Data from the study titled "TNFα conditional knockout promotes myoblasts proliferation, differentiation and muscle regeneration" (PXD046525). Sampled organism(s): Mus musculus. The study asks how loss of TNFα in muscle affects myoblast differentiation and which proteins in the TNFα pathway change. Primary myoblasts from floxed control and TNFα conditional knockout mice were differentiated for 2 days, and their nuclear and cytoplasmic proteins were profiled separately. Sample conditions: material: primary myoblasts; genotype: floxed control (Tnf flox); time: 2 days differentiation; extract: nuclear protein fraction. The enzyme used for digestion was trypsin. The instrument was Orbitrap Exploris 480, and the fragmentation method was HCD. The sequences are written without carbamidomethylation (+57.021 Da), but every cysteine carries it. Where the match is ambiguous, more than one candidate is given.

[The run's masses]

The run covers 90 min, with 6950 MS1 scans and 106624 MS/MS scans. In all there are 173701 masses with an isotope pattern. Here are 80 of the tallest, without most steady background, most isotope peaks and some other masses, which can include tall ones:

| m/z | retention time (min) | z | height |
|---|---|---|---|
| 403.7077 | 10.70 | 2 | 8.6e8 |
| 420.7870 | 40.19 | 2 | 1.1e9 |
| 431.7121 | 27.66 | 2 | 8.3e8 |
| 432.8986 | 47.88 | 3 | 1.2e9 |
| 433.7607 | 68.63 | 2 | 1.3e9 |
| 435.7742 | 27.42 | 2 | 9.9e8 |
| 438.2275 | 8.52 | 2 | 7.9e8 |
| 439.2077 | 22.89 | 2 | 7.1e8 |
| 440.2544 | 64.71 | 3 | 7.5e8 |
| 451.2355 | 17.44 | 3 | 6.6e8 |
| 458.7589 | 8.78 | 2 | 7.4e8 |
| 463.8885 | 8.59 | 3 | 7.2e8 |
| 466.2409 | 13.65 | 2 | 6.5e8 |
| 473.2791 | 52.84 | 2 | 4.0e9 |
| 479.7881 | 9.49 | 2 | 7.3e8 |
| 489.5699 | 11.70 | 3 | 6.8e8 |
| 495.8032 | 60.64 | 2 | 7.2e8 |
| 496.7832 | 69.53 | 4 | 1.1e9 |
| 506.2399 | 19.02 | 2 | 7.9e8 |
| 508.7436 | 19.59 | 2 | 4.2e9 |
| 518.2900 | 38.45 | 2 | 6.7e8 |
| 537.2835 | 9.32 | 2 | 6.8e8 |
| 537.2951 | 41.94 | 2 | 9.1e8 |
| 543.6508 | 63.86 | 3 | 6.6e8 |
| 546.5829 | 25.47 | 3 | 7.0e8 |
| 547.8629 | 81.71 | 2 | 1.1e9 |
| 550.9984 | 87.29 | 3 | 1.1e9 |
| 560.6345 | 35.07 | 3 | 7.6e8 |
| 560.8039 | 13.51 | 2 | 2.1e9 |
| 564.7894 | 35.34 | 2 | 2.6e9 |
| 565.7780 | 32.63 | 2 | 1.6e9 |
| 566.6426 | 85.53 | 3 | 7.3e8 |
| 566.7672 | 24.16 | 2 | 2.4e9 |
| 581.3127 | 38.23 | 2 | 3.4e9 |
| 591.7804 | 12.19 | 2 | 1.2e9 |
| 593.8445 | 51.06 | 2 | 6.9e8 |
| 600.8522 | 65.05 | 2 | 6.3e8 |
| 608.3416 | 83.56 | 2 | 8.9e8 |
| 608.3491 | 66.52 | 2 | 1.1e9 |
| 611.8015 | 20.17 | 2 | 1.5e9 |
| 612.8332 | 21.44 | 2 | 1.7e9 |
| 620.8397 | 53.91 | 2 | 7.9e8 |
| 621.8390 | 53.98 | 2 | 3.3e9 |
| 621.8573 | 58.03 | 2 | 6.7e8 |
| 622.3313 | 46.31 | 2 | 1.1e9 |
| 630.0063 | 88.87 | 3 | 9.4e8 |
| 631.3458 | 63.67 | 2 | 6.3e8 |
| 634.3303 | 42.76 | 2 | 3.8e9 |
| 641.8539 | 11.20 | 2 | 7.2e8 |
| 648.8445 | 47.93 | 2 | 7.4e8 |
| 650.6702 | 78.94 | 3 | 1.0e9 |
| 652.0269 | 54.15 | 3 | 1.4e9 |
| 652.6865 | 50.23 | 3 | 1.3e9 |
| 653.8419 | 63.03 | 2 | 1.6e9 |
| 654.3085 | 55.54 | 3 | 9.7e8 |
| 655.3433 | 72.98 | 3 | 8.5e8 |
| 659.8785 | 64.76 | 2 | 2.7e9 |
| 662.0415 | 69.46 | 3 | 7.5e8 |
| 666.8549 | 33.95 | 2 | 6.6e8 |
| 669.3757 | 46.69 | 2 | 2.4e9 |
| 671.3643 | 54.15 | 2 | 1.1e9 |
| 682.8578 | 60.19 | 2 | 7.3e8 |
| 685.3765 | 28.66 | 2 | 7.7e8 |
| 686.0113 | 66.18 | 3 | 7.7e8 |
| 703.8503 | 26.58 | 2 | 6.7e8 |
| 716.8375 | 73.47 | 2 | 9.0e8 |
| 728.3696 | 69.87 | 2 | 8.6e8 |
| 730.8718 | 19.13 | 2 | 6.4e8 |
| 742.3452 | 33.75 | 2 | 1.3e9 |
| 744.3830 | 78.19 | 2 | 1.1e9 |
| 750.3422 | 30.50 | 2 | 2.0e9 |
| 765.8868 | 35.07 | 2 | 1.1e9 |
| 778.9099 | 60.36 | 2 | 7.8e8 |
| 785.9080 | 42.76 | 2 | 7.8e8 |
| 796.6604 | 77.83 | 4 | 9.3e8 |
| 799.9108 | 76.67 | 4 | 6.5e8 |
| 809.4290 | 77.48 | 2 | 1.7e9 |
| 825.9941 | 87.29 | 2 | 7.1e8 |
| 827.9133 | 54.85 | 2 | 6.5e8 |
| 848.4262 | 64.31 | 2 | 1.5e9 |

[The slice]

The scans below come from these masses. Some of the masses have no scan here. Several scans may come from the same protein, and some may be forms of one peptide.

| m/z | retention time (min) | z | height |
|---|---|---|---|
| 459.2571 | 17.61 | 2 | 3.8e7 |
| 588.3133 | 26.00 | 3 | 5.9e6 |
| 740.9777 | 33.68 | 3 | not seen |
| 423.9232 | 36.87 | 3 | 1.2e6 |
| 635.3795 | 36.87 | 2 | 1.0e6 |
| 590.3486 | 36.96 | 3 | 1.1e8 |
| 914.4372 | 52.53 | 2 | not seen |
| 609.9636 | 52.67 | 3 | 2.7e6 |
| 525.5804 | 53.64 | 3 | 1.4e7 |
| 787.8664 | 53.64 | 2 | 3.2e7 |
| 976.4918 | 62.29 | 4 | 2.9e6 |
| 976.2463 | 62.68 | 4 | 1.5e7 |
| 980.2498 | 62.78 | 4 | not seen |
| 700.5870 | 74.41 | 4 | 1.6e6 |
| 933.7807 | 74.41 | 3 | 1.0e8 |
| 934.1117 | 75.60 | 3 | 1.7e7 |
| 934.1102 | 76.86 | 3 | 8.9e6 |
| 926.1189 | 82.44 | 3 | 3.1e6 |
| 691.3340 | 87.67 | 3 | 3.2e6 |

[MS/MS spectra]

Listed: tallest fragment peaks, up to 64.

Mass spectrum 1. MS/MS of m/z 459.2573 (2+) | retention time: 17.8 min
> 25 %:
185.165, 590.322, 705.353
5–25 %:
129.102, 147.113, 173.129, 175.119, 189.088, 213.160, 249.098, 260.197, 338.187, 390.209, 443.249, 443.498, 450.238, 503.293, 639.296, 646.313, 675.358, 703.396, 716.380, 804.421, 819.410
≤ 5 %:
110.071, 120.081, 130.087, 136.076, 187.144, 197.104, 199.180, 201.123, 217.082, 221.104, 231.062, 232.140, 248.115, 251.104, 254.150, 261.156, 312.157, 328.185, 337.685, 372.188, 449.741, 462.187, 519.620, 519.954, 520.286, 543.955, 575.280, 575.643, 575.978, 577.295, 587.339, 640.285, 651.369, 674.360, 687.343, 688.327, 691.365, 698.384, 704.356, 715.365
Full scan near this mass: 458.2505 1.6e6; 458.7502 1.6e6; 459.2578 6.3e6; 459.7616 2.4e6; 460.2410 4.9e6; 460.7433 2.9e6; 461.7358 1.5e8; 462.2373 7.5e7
First choice: LVDSLSQR (0.99)
Source protein: Septin-9 (Septin9, Q80UG5)
Matched peaks:
175.12 y1
390.21 y3
503.29 y4
590.32 y5
705.35 y6
804.42 y7
213.16 b2
328.19 b3
687.34 y6-H2O
688.33 y6-NH3
185.17 a2
173.13 internal SL-CO
201.12 internal SL

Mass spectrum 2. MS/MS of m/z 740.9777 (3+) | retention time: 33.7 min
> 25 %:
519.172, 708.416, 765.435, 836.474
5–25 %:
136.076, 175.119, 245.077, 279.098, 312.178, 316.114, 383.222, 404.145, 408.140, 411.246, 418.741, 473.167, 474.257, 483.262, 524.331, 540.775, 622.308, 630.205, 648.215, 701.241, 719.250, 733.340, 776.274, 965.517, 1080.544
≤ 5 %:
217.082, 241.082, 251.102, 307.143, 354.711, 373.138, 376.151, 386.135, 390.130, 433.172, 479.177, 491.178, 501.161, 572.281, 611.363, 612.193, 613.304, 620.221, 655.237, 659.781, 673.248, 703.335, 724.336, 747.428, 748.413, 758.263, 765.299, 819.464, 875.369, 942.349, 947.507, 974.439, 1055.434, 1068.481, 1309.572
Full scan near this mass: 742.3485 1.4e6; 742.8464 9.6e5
First choice: NQEDSEVTPSCVGDMADNPR (0.90)
Source protein: Septin-9 (Septin9, Q80UG5)
Matched peaks:
175.12 y1
572.28 y5
875.37 y8
974.44 y9
659.78 y12(2+)

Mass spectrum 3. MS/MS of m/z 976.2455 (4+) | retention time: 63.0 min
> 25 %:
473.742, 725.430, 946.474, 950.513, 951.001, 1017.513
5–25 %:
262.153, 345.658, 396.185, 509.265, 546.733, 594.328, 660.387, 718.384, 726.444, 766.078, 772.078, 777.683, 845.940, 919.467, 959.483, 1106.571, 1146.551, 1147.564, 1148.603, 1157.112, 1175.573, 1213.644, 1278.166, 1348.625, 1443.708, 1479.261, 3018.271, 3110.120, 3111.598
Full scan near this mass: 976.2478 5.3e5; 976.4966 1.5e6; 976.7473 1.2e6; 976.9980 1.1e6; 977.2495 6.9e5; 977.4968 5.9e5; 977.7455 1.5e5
First choice: RVEIQVPKPAEAPNCPLPSQTLENSEAPMSQLQSR (0.90)
Source protein: Septin-9 (Septin9, Q80UG5)
Matched peaks:
262.15 y2
718.38 y6
946.47 y8
473.74 y8(2+)
1017.51 y9
509.27 y9(2+)
1146.55 y10
725.43 b6
950.51 b17(2+)
1106.57 b20(2+)
1157.11 b21(2+)
1213.64 b22(2+)
1278.17 b23(2+)
919.47 b25(3+)
1148.60 b21-NH3(2+)
594.33 internal PKPAEA
1147.56 y10 isotope

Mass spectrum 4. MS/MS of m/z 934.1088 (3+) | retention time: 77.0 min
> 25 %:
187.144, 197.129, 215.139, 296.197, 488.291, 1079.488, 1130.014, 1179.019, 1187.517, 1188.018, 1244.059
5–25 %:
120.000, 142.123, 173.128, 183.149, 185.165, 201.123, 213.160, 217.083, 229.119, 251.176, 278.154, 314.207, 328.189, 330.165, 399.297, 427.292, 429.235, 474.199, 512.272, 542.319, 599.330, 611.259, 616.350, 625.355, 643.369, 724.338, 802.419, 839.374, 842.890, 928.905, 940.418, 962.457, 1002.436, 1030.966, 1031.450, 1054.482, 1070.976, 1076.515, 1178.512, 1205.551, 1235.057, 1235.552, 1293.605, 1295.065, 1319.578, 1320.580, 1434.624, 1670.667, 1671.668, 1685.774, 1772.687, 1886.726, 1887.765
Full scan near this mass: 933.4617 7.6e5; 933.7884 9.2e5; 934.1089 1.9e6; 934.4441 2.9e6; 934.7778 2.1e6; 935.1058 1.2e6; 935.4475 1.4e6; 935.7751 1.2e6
First choice: LTVIDTPGFGDHINN(+0.98)ENCWQPIMK (0.65); alternatively LTVIDTPGFGDHIN(+0.98)NENCWQPIMK (0.30)
Source protein: Septin-9 (Septin9, Q80UG5)
Matched peaks (best match):
278.15 y2
488.29 y4
616.35 y5
802.42 y6
962.46 y7
1076.52 y8
1205.55 y9
1320.58 y10
1434.62 y11
842.89 y13(2+)
928.91 y15(2+)
1002.44 y16(2+)
1030.97 y17(2+)
1079.49 y18(2+)
1130.01 y19(2+)
1187.52 y20(2+)
1244.06 y21(2+)
1293.61 y22(2+)
215.14 b2
314.21 b3
427.29 b4
542.32 b5
643.37 b6
599.33 y5-NH3
1070.98 y18-NH3(2+)
1178.51 y20-H2O(2+)
1179.02 y20-NH3(2+)
1235.06 y21-H2O(2+)
1235.55 y21-NH3(2+)
197.13 b2-H2O
296.20 b3-H2O
625.36 b6-H2O
187.14 a2
399.30 a4
173.13 internal TV-CO
185.17 internal VI-CO
201.12 internal TV
213.16 internal VI
217.08 internal DT
229.12 internal ID
328.19 internal VID
330.17 internal IDT
429.24 internal TVID
474.20 internal PGFGD
611.26 internal PGFGDH
1188.02 y20(2+) isotope

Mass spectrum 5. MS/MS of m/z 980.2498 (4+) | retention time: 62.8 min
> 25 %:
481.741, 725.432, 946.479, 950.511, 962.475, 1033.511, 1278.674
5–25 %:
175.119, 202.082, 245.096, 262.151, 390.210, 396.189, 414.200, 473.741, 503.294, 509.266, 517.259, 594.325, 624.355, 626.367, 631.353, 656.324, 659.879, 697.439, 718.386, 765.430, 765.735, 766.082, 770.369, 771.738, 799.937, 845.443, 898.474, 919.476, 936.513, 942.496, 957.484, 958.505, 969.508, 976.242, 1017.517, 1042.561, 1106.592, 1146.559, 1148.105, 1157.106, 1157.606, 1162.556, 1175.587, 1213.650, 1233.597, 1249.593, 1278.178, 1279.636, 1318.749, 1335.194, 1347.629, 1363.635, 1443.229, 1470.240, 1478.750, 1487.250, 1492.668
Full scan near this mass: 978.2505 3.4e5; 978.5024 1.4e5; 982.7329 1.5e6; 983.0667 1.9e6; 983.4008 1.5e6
Compared with scan 3, the neutral mass is about 16.02 Da heavier. Recurring here: that scan's b17(2+), b20(2+), b21(2+), b22(2+), b23(2+), b25(3+), y2 and y6. Moved by the same mass, divided by the ion's charge: that scan's y8 to 962.48, y8(2+) to 481.74, y9 to 1033.51, y10 to 1162.56.
First choice: RVEIQVPKPAEAPNCPLPSQTLENSEAPM(+15.99)SQLQSR (0.90)
Source protein: Septin-9 (Septin9, Q80UG5)
Matched peaks:
175.12 y1
262.15 y2
390.21 y3
503.29 y4
631.35 y5
718.39 y6
962.48 y8
481.74 y8(2+)
1033.51 y9
517.26 y9(2+)
1162.56 y10
1249.59 y11
1363.64 y12
1492.67 y13
626.37 b5
725.43 b6
624.36 b11(2+)
1318.75 b12
659.88 b12(2+)
765.43 b14(2+)
845.44 b15(2+)
950.51 b17(2+)
1042.56 b19(2+)
1106.59 b20(2+)
1157.11 b21(2+)
771.74 b21(3+)
1213.65 b22(2+)
1278.18 b23(2+)
1335.19 b24(2+)
919.48 b25(3+)
1443.23 b26(2+)
1478.75 b27(2+)
898.47 y8-CH4SO
969.51 y9-CH4SO
1148.11 b21-H2O(2+)
1470.24 b27-NH3(2+)
697.44 a6
202.08 internal NS
245.10 internal PM(+15.99)
414.20 internal PSQT
594.33 internal PKPAEA
656.32 internal PSQTLE
1157.61 b21(2+) isotope
1278.67 b23(2+) isotope

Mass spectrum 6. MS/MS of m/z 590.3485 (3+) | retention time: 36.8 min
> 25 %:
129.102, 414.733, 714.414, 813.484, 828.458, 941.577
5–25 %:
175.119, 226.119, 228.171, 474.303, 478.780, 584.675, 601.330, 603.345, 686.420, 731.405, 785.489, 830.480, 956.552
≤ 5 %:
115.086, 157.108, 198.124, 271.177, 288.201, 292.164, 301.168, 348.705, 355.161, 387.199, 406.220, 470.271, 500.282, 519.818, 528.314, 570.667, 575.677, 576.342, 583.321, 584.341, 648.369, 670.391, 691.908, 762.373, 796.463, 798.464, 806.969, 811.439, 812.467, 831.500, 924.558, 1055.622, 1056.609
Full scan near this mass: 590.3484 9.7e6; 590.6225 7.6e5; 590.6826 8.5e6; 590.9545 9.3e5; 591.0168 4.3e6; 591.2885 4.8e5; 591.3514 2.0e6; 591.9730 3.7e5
First choice: RTEITIVKPQESVLR (0.99)
Source protein: Septin-9 (Septin9, Q80UG5)
Matched peaks:
175.12 y1
288.20 y2
474.30 y4
603.35 y5
731.41 y6
828.46 y7
414.73 y7(2+)
956.55 y8
478.78 y8(2+)
1055.62 y9
528.31 y9(2+)
806.97 y14(2+)
387.20 b3
500.28 b4
601.33 b5
301.17 b5(2+)
714.41 b6
813.48 b7
941.58 b8
519.82 b9(2+)
648.37 b11(2+)
157.11 y1-H2O
271.18 y2-NH3
406.22 y7-NH3(2+)
470.27 y8-NH3(2+)
576.34 y10-NH3(2+)
583.32 b5-H2O
292.16 b5-H2O(2+)
348.71 b6-H2O(2+)
796.46 b7-NH3
924.56 b8-NH3
686.42 a6
785.49 a7
584.34 precursor-H2O(3+)
584.68 precursor-NH3(3+)
198.12 internal PQ-CO
226.12 internal PQ
228.17 internal VK
355.16 internal PQE

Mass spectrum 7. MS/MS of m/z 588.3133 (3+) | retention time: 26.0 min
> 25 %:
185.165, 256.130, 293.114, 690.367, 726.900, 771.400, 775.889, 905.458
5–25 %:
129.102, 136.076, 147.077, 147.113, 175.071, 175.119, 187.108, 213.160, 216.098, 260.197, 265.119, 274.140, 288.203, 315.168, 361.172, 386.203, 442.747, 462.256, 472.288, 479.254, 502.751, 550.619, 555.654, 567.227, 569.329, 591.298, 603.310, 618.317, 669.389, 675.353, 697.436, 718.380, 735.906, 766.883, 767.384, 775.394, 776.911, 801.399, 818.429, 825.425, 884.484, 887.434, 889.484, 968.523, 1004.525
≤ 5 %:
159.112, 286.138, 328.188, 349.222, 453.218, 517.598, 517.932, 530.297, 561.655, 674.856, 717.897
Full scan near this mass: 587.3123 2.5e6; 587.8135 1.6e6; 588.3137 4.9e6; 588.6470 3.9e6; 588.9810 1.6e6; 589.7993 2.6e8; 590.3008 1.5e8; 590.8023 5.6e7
Relative to scan 1, the neutral mass is about 845.42 Da heavier. Recurring here: scan 1's b2, b3 and y1.
First choice: LVDSLSQRS(+79.97)PKPSLR (0.60); alternatively LVDSLS(+79.97)QRSPKPSLR (0.40)
Source protein: Septin-9 (Septin9, Q80UG5)
Matched peaks (best match):
175.12 y1
288.20 y2
472.29 y4
697.44 y6
349.22 y6(2+)
618.32 y10(2+)
674.86 y11(2+)
718.38 y12(2+)
479.25 y12(3+)
775.89 y13(2+)
517.60 y13(3+)
825.43 y14(2+)
550.62 y14(3+)
213.16 b2
328.19 b3
569.33 y10-H3PO4(2+)
669.39 y12-H3PO4(2+)
726.90 y13-H3PO4(2+)
766.88 y13-H2O(2+)
968.52 b9-H3PO4
185.17 a2
555.65 precursor-H3PO4(3+)
517.93 y13(3+) isotope
675.35 y11(2+) isotope
767.38 y13-H2O(2+) isotope

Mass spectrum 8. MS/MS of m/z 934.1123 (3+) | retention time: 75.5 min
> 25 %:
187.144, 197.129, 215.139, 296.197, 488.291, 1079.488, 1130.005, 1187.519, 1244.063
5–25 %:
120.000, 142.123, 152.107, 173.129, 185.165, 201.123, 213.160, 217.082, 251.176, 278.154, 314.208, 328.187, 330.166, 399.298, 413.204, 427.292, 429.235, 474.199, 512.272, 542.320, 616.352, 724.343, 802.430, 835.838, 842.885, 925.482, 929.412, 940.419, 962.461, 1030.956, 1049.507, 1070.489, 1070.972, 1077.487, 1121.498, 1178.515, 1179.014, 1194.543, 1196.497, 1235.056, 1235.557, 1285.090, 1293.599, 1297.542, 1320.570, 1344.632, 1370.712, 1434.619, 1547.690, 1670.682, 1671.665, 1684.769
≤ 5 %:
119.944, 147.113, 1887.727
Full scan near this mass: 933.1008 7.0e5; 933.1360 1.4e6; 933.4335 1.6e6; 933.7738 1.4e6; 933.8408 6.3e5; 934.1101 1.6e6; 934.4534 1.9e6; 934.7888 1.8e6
First choice: LTVIDTPGFGDHINNEN(+0.98)CWQPIMK (0.98)
Source protein: Septin-9 (Septin9, Q80UG5)
Matched peaks:
147.11 y1
278.15 y2
488.29 y4
616.35 y5
802.43 y6
962.46 y7
1077.49 y8
1320.57 y10
1434.62 y11
1547.69 y12
1684.77 y13
842.89 y13(2+)
1030.96 y17(2+)
1079.49 y18(2+)
1130.01 y19(2+)
1187.52 y20(2+)
1244.06 y21(2+)
1293.60 y22(2+)
215.14 b2
314.21 b3
427.29 b4
542.32 b5
1070.97 y18-NH3(2+)
1121.50 y19-NH3(2+)
1178.52 y20-H2O(2+)
1179.01 y20-NH3(2+)
1235.06 y21-H2O(2+)
1235.56 y21-NH3(2+)
1285.09 y22-NH3(2+)
197.13 b2-H2O
296.20 b3-H2O
187.14 a2
399.30 a4
173.13 internal TV-CO
185.17 internal VI-CO
201.12 internal TV
213.16 internal VI
217.08 internal DT
328.19 internal VID
330.17 internal IDT
429.24 internal TVID
474.20 internal PGFGD

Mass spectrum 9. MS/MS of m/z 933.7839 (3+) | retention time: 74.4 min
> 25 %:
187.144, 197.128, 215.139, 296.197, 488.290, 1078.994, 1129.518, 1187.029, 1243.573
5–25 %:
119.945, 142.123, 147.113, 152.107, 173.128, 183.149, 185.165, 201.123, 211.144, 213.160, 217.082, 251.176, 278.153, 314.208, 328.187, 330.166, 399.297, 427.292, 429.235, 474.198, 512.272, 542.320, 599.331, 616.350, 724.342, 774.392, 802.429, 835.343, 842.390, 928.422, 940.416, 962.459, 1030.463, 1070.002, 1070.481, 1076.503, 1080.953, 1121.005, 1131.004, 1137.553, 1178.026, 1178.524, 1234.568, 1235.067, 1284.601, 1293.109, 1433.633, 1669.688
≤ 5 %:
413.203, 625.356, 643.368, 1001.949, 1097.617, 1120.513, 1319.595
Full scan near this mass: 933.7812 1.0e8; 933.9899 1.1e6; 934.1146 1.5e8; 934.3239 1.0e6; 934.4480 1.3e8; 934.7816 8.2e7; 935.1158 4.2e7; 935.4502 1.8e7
Compared with scan 8, this peptide measures about 0.99 Da lighter. Shared peaks include that scan's b4, b5, y1, y2, y4, y5, y6 and y7. Shifted by that mass, divided by the ion's charge: that scan's y8 to 1076.50, y10 to 1319.60, y11 to 1433.63, y13(2+) to 842.39, y17(2+) to 1030.46.
First choice: LTVIDTPGFGDHINNENCWQPIMK (0.99)
Source protein: Septin-9 (Septin9, Q80UG5)
Matched peaks:
147.11 y1
278.15 y2
488.29 y4
616.35 y5
802.43 y6
962.46 y7
1076.50 y8
1319.60 y10
1433.63 y11
842.39 y13(2+)
928.42 y15(2+)
1001.95 y16(2+)
1030.46 y17(2+)
1078.99 y18(2+)
1129.52 y19(2+)
1187.03 y20(2+)
1243.57 y21(2+)
1293.11 y22(2+)
215.14 b2
314.21 b3
427.29 b4
542.32 b5
643.37 b6
1070.48 y18-NH3(2+)
1120.51 y19-H2O(2+)
1121.01 y19-NH3(2+)
1178.03 y20-H2O(2+)
1178.52 y20-NH3(2+)
1234.57 y21-H2O(2+)
1235.07 y21-NH3(2+)
1284.60 y22-NH3(2+)
197.13 b2-H2O
296.20 b3-H2O
625.36 b6-H2O
187.14 a2
399.30 a4
173.13 internal TV-CO
183.15 internal PI-CO
185.17 internal VI-CO
201.12 internal TV
211.14 internal PI
213.16 internal VI
217.08 internal DT
328.19 internal VID
330.17 internal IDT
429.24 internal TVID
474.20 internal PGFGD

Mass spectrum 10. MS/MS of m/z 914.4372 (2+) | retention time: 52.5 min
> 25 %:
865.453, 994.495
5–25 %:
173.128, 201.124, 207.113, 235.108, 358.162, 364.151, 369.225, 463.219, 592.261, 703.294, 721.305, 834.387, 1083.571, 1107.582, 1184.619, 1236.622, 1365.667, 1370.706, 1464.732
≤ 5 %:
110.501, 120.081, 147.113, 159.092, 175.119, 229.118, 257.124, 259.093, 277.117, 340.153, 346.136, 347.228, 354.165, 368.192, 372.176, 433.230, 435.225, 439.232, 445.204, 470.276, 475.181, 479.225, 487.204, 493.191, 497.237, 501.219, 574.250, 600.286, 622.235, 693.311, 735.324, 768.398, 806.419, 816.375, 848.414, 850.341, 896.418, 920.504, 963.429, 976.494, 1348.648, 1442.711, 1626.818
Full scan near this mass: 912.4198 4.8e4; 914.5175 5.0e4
First choice: SFEVEEIEPPNSTPPR (0.90)
Source protein: Septin-9 (Septin9, Q80UG5)
Matched peaks:
175.12 y1
369.23 y3
470.28 y4
768.40 y7
865.45 y8
433.23 y8(2+)
994.50 y9
1107.58 y10
1236.62 y11
1365.67 y12
1464.73 y13
235.11 b2
364.15 b3
463.22 b4
592.26 b5
721.31 b6
834.39 b7
963.43 b8
976.49 y9-H2O
1348.65 y12-NH3
346.14 b3-H2O
445.20 b4-H2O
574.25 b5-H2O
703.29 b6-H2O
816.38 b7-H2O
207.11 a2
435.23 a4
693.31 a6
229.12 internal EV
259.09 internal EE
277.12 internal FE
340.15 internal EVE-H2O
354.17 internal EEI-H2O
358.16 internal EVE
372.18 internal EEI
487.20 internal EVEE
497.24 internal PPNST
501.22 internal EEIE
120.08 imm F
Likely also present: TVAGGAWTYNTTSAVTVK (2+, m/z 913.97): y1 147.11, b2 201.12, y3 347.23, y9 920.50, y10 1083.57, y11 1184.62, y16 1626.82

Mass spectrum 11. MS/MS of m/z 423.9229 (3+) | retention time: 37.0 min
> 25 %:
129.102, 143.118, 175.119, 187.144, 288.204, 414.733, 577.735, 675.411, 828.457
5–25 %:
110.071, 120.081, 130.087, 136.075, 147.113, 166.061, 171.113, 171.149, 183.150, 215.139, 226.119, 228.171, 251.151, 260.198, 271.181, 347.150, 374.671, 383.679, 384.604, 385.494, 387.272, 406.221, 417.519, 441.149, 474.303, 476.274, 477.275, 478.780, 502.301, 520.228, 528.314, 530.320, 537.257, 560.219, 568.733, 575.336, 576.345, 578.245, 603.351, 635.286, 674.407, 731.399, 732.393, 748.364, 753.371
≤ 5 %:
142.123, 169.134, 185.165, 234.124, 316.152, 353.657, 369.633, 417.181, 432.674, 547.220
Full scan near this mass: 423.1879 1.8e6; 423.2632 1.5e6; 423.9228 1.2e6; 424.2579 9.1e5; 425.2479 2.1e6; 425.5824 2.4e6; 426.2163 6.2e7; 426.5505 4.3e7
Compared with scan 6, this peptide measures about 499.28 Da lighter. Shared peaks include scan 6's y2, y4, y5, y6, y7, y7(2+), y8(2+) and y9(2+). Moved by the same mass: that scan's b6 to 215.14 (b2 here).
First choice: TIVKPQESVLR (0.99)
Source protein: Septin-9 (Septin9, Q80UG5)
Matched peaks:
175.12 y1
288.20 y2
387.27 y3
474.30 y4
603.35 y5
731.40 y6
828.46 y7
414.73 y7(2+)
478.78 y8(2+)
528.31 y9(2+)
215.14 b2
406.22 y7-NH3(2+)
576.35 y10-NH3(2+)
187.14 a2
226.12 internal PQ
228.17 internal VK
316.15 internal ESV

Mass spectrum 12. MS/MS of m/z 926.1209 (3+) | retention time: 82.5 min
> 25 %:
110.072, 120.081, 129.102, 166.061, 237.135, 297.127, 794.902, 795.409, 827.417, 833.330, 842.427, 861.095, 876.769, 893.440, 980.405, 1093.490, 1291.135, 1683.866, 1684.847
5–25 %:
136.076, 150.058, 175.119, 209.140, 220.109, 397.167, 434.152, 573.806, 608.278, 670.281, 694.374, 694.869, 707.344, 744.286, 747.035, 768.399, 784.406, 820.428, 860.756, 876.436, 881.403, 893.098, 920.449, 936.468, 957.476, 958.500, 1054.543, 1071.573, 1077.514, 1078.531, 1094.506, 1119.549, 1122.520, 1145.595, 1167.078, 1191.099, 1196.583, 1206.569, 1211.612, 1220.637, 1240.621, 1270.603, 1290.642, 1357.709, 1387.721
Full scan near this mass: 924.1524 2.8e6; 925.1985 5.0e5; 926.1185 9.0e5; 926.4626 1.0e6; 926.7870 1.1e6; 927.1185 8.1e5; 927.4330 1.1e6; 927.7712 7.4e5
First choice: VHCCLYFIPATGHSLRPLDIEFM (0.99)
Source protein: Septin-9 (Septin9, Q80UG5)
Matched peaks:
150.06 y1
297.13 y2
1220.64 y10
1357.71 y11
1683.87 y15
842.43 y15(2+)
1270.60 y21(2+)
893.10 y22(3+)
237.14 b2
397.17 b3
670.28 b5
833.33 b6
980.41 b7
1093.49 b8
1119.55 b19(2+)
1240.62 b21(2+)
1167.08 b20-H2O(2+)
209.14 a2
920.45 precursor-NH3(3+)
434.15 internal CCL
110.07 imm H
120.08 imm F
136.08 imm Y

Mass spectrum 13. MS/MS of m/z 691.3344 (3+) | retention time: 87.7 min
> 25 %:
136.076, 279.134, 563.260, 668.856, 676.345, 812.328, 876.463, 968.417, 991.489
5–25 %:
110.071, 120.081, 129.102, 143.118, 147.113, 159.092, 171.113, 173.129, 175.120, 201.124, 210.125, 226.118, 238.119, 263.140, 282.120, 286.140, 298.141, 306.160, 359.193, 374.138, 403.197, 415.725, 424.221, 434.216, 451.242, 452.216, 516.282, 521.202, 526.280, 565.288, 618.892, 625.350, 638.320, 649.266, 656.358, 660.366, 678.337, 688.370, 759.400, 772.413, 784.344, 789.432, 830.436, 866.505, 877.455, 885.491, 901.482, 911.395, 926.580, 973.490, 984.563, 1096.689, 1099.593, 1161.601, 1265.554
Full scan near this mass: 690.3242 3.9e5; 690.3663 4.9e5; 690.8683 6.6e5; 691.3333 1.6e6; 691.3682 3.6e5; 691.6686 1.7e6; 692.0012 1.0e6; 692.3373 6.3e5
First choice: APM(+15.99)EFGYVGIDSILEQMR (0.99)
Source protein: Septin-9 (Septin9, Q80UG5)
Matched peaks:
175.12 y1
306.16 y2
434.22 y3
563.26 y4
676.35 y5
789.43 y6
876.46 y7
991.49 y8
1161.60 y10
649.27 b6
812.33 b7
911.40 b8
968.42 b9
1265.55 b12-H2O
143.12 internal GI-CO
171.11 internal GI
173.13 internal SI-CO
201.12 internal SI
263.14 internal YV
286.14 internal GID
374.14 internal PM(+15.99)E
120.08 imm F
136.08 imm Y

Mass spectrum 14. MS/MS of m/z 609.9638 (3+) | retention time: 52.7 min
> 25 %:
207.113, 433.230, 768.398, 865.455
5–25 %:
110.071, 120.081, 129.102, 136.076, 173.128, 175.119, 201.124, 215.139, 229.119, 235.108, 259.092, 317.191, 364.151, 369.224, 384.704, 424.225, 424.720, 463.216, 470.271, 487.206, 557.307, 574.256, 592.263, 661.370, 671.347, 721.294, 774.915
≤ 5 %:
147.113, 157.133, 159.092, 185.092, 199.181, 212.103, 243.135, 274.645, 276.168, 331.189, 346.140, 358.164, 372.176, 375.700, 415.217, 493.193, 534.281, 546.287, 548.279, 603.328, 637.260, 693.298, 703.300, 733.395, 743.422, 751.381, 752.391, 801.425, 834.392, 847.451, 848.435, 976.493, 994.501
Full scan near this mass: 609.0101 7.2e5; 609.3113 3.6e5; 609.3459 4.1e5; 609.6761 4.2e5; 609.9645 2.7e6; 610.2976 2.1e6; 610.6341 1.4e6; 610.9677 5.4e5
The same neutral mass as scan 10, in a different charge state and at about the same time. The peaks in common include scan 10's b7, y1, y3, y4, y7, y8, y8(2+) and y9.
First choice: SFEVEEIEPPNSTPPR (0.99)
Source protein: Septin-9 (Septin9, Q80UG5)
Matched peaks:
175.12 y1
369.22 y3
470.27 y4
557.31 y5
671.35 y6
768.40 y7
384.70 y7(2+)
865.46 y8
433.23 y8(2+)
994.50 y9
235.11 b2
364.15 b3
463.22 b4
592.26 b5
721.29 b6
834.39 b7
751.38 y7-NH3
375.70 y7-H2O(2+)
847.45 y8-H2O
848.44 y8-NH3
424.23 y8-H2O(2+)
424.72 y8-NH3(2+)
976.49 y9-H2O
346.14 b3-H2O
574.26 b5-H2O
703.30 b6-H2O
207.11 a2
201.12 internal EV-CO
212.10 internal PN
215.14 internal EI-CO
229.12 internal EV
243.14 internal EI
259.09 internal EE
358.16 internal EVE
372.18 internal EEI
487.21 internal EVEE
120.08 imm F

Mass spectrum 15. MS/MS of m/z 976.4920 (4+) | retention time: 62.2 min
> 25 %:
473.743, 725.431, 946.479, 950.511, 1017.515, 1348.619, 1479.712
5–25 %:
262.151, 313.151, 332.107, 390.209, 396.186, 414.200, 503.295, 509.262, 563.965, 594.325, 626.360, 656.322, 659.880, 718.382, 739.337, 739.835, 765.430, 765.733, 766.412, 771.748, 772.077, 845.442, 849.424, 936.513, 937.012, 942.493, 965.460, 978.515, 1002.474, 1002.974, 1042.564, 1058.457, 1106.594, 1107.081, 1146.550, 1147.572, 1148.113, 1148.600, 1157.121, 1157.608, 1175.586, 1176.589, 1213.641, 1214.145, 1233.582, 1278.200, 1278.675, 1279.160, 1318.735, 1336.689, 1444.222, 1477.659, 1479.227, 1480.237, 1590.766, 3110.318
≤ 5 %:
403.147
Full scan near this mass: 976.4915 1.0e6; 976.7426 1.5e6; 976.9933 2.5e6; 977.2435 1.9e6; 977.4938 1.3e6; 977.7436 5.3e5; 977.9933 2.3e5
Compared with scan 3, this peptide measures about 0.99 Da heavier. Shared peaks include that scan's b22(2+), y2, y6, y8, y8(2+), y9, y9(2+) and y10.
First choice: RVEIQVPKPAEAPNCPLPSQTLEN(+0.98)SEAPMSQLQSR (0.98)
Source protein: Septin-9 (Septin9, Q80UG5)
Matched peaks:
262.15 y2
390.21 y3
503.30 y4
718.38 y6
849.42 y7
946.48 y8
473.74 y8(2+)
1017.52 y9
509.26 y9(2+)
1146.55 y10
1233.58 y11
1348.62 y12
1477.66 y13
739.34 y13(2+)
1590.77 y14
1002.47 y18(2+)
626.36 b5
725.43 b6
1318.74 b12
659.88 b12(2+)
765.43 b14(2+)
845.44 b15(2+)
563.97 b15(3+)
950.51 b17(2+)
1042.56 b19(2+)
1106.59 b20(2+)
1157.12 b21(2+)
771.75 b21(3+)
1213.64 b22(2+)
1479.23 b27(2+)
1148.11 b21-H2O(2+)
1148.60 b21-NH3(2+)
313.15 internal PSQ
332.11 internal EN(+0.98)S
403.15 internal N(+0.98)SEA
414.20 internal PSQT
594.33 internal PKPAEA
656.32 internal PSQTLE
739.84 y13(2+) isotope
772.08 b21(3+) isotope
1002.97 y18(2+) isotope
1214.15 b22(2+) isotope

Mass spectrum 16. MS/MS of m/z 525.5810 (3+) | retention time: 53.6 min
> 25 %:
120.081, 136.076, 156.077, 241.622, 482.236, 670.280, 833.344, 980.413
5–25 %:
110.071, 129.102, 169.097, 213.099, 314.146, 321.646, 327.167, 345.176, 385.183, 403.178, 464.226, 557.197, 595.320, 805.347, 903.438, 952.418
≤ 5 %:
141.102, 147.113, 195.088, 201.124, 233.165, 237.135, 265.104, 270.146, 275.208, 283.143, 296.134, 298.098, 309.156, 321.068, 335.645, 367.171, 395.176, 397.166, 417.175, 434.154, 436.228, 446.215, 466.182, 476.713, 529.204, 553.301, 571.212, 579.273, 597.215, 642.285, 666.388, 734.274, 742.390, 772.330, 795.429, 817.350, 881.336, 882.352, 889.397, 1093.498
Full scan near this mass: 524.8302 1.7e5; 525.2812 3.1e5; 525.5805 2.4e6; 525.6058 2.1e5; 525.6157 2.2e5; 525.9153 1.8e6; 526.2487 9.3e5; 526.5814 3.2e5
Against scan 12, this peptide measures about 1201.62 Da lighter. The peaks in common include scan 12's b2, b3, b5, b6, b7 and b8. Moved by the same mass, divided by the ion's charge: scan 12's y15 to 482.24 (y5 here), y15(2+) to 241.62 (y5(2+) here).
First choice: VHCCLYFIPATGH (0.99)
Source protein: Septin-9 (Septin9, Q80UG5)
Matched peaks:
156.08 y1
213.10 y2
314.15 y3
385.18 y4
482.24 y5
241.62 y5(2+)
595.32 y6
742.39 y7
237.14 b2
397.17 b3
557.20 b4
670.28 b5
335.65 b5(2+)
833.34 b6
417.18 b6(2+)
980.41 b7
1093.50 b8
195.09 y2-H2O
296.13 y3-H2O
367.17 y4-H2O
464.23 y5-H2O
529.20 a4
642.29 a5
805.35 a6
952.42 a7
141.10 internal PA-CO
169.10 internal PA
270.15 internal PAT
298.10 internal HC
321.07 internal CC
327.17 internal PATG
434.15 internal CCL
571.21 internal HCCL
597.22 internal CCLY
110.07 imm H
120.08 imm F
136.08 imm Y

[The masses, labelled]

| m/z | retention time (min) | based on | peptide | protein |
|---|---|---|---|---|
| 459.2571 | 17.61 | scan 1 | LVDSLSQR | Septin9 |
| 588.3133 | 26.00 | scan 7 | LVDSLSQRS(+79.97)PKPSLR (site uncertain) | Septin9 |
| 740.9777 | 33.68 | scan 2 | NQEDSEVTPSCVGDMADNPR | Septin9 |
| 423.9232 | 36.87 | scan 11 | TIVKPQESVLR | Septin9 |
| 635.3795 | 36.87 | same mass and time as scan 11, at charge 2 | TIVKPQESVLR | Septin9 |
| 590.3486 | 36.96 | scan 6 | RTEITIVKPQESVLR | Septin9 |
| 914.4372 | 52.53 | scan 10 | SFEVEEIEPPNSTPPR | Septin9 |
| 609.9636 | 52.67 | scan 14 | SFEVEEIEPPNSTPPR | Septin9 |
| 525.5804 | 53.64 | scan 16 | VHCCLYFIPATGH | Septin9 |
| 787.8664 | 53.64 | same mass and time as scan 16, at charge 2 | VHCCLYFIPATGH | Septin9 |
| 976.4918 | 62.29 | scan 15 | RVEIQVPKPAEAPNCPLPSQTLEN(+0.98)SEAPMSQLQSR | Septin9 |
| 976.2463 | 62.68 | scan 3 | RVEIQVPKPAEAPNCPLPSQTLENSEAPMSQLQSR | Septin9 |
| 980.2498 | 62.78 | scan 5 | RVEIQVPKPAEAPNCPLPSQTLENSEAPM(+15.99)SQLQSR | Septin9 |
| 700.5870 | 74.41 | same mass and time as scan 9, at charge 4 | LTVIDTPGFGDHINNENCWQPIMK | Septin9 |
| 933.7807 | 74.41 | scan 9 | LTVIDTPGFGDHINNENCWQPIMK | Septin9 |
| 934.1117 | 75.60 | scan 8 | LTVIDTPGFGDHINNEN(+0.98)CWQPIMK | Septin9 |
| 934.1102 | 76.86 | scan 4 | LTVIDTPGFGDHINN(+0.98)ENCWQPIMK (site uncertain) | Septin9 |
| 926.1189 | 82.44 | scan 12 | VHCCLYFIPATGHSLRPLDIEFM | Septin9 |
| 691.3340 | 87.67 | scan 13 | APM(+15.99)EFGYVGIDSILEQMR | Septin9 |

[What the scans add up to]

- Scans 1, 2, 3, 4, 5, 6, 7, 8, 9, 10, 11, 12, 13, 14, 15 and 16: 11 peptides of Septin-9 (Septin9, Q80UG5). These scans cover residues 30-45, 77-91, 150-164, 188-222, 236-255, 270-287, 356-379 and 406-428 of its 583 residues.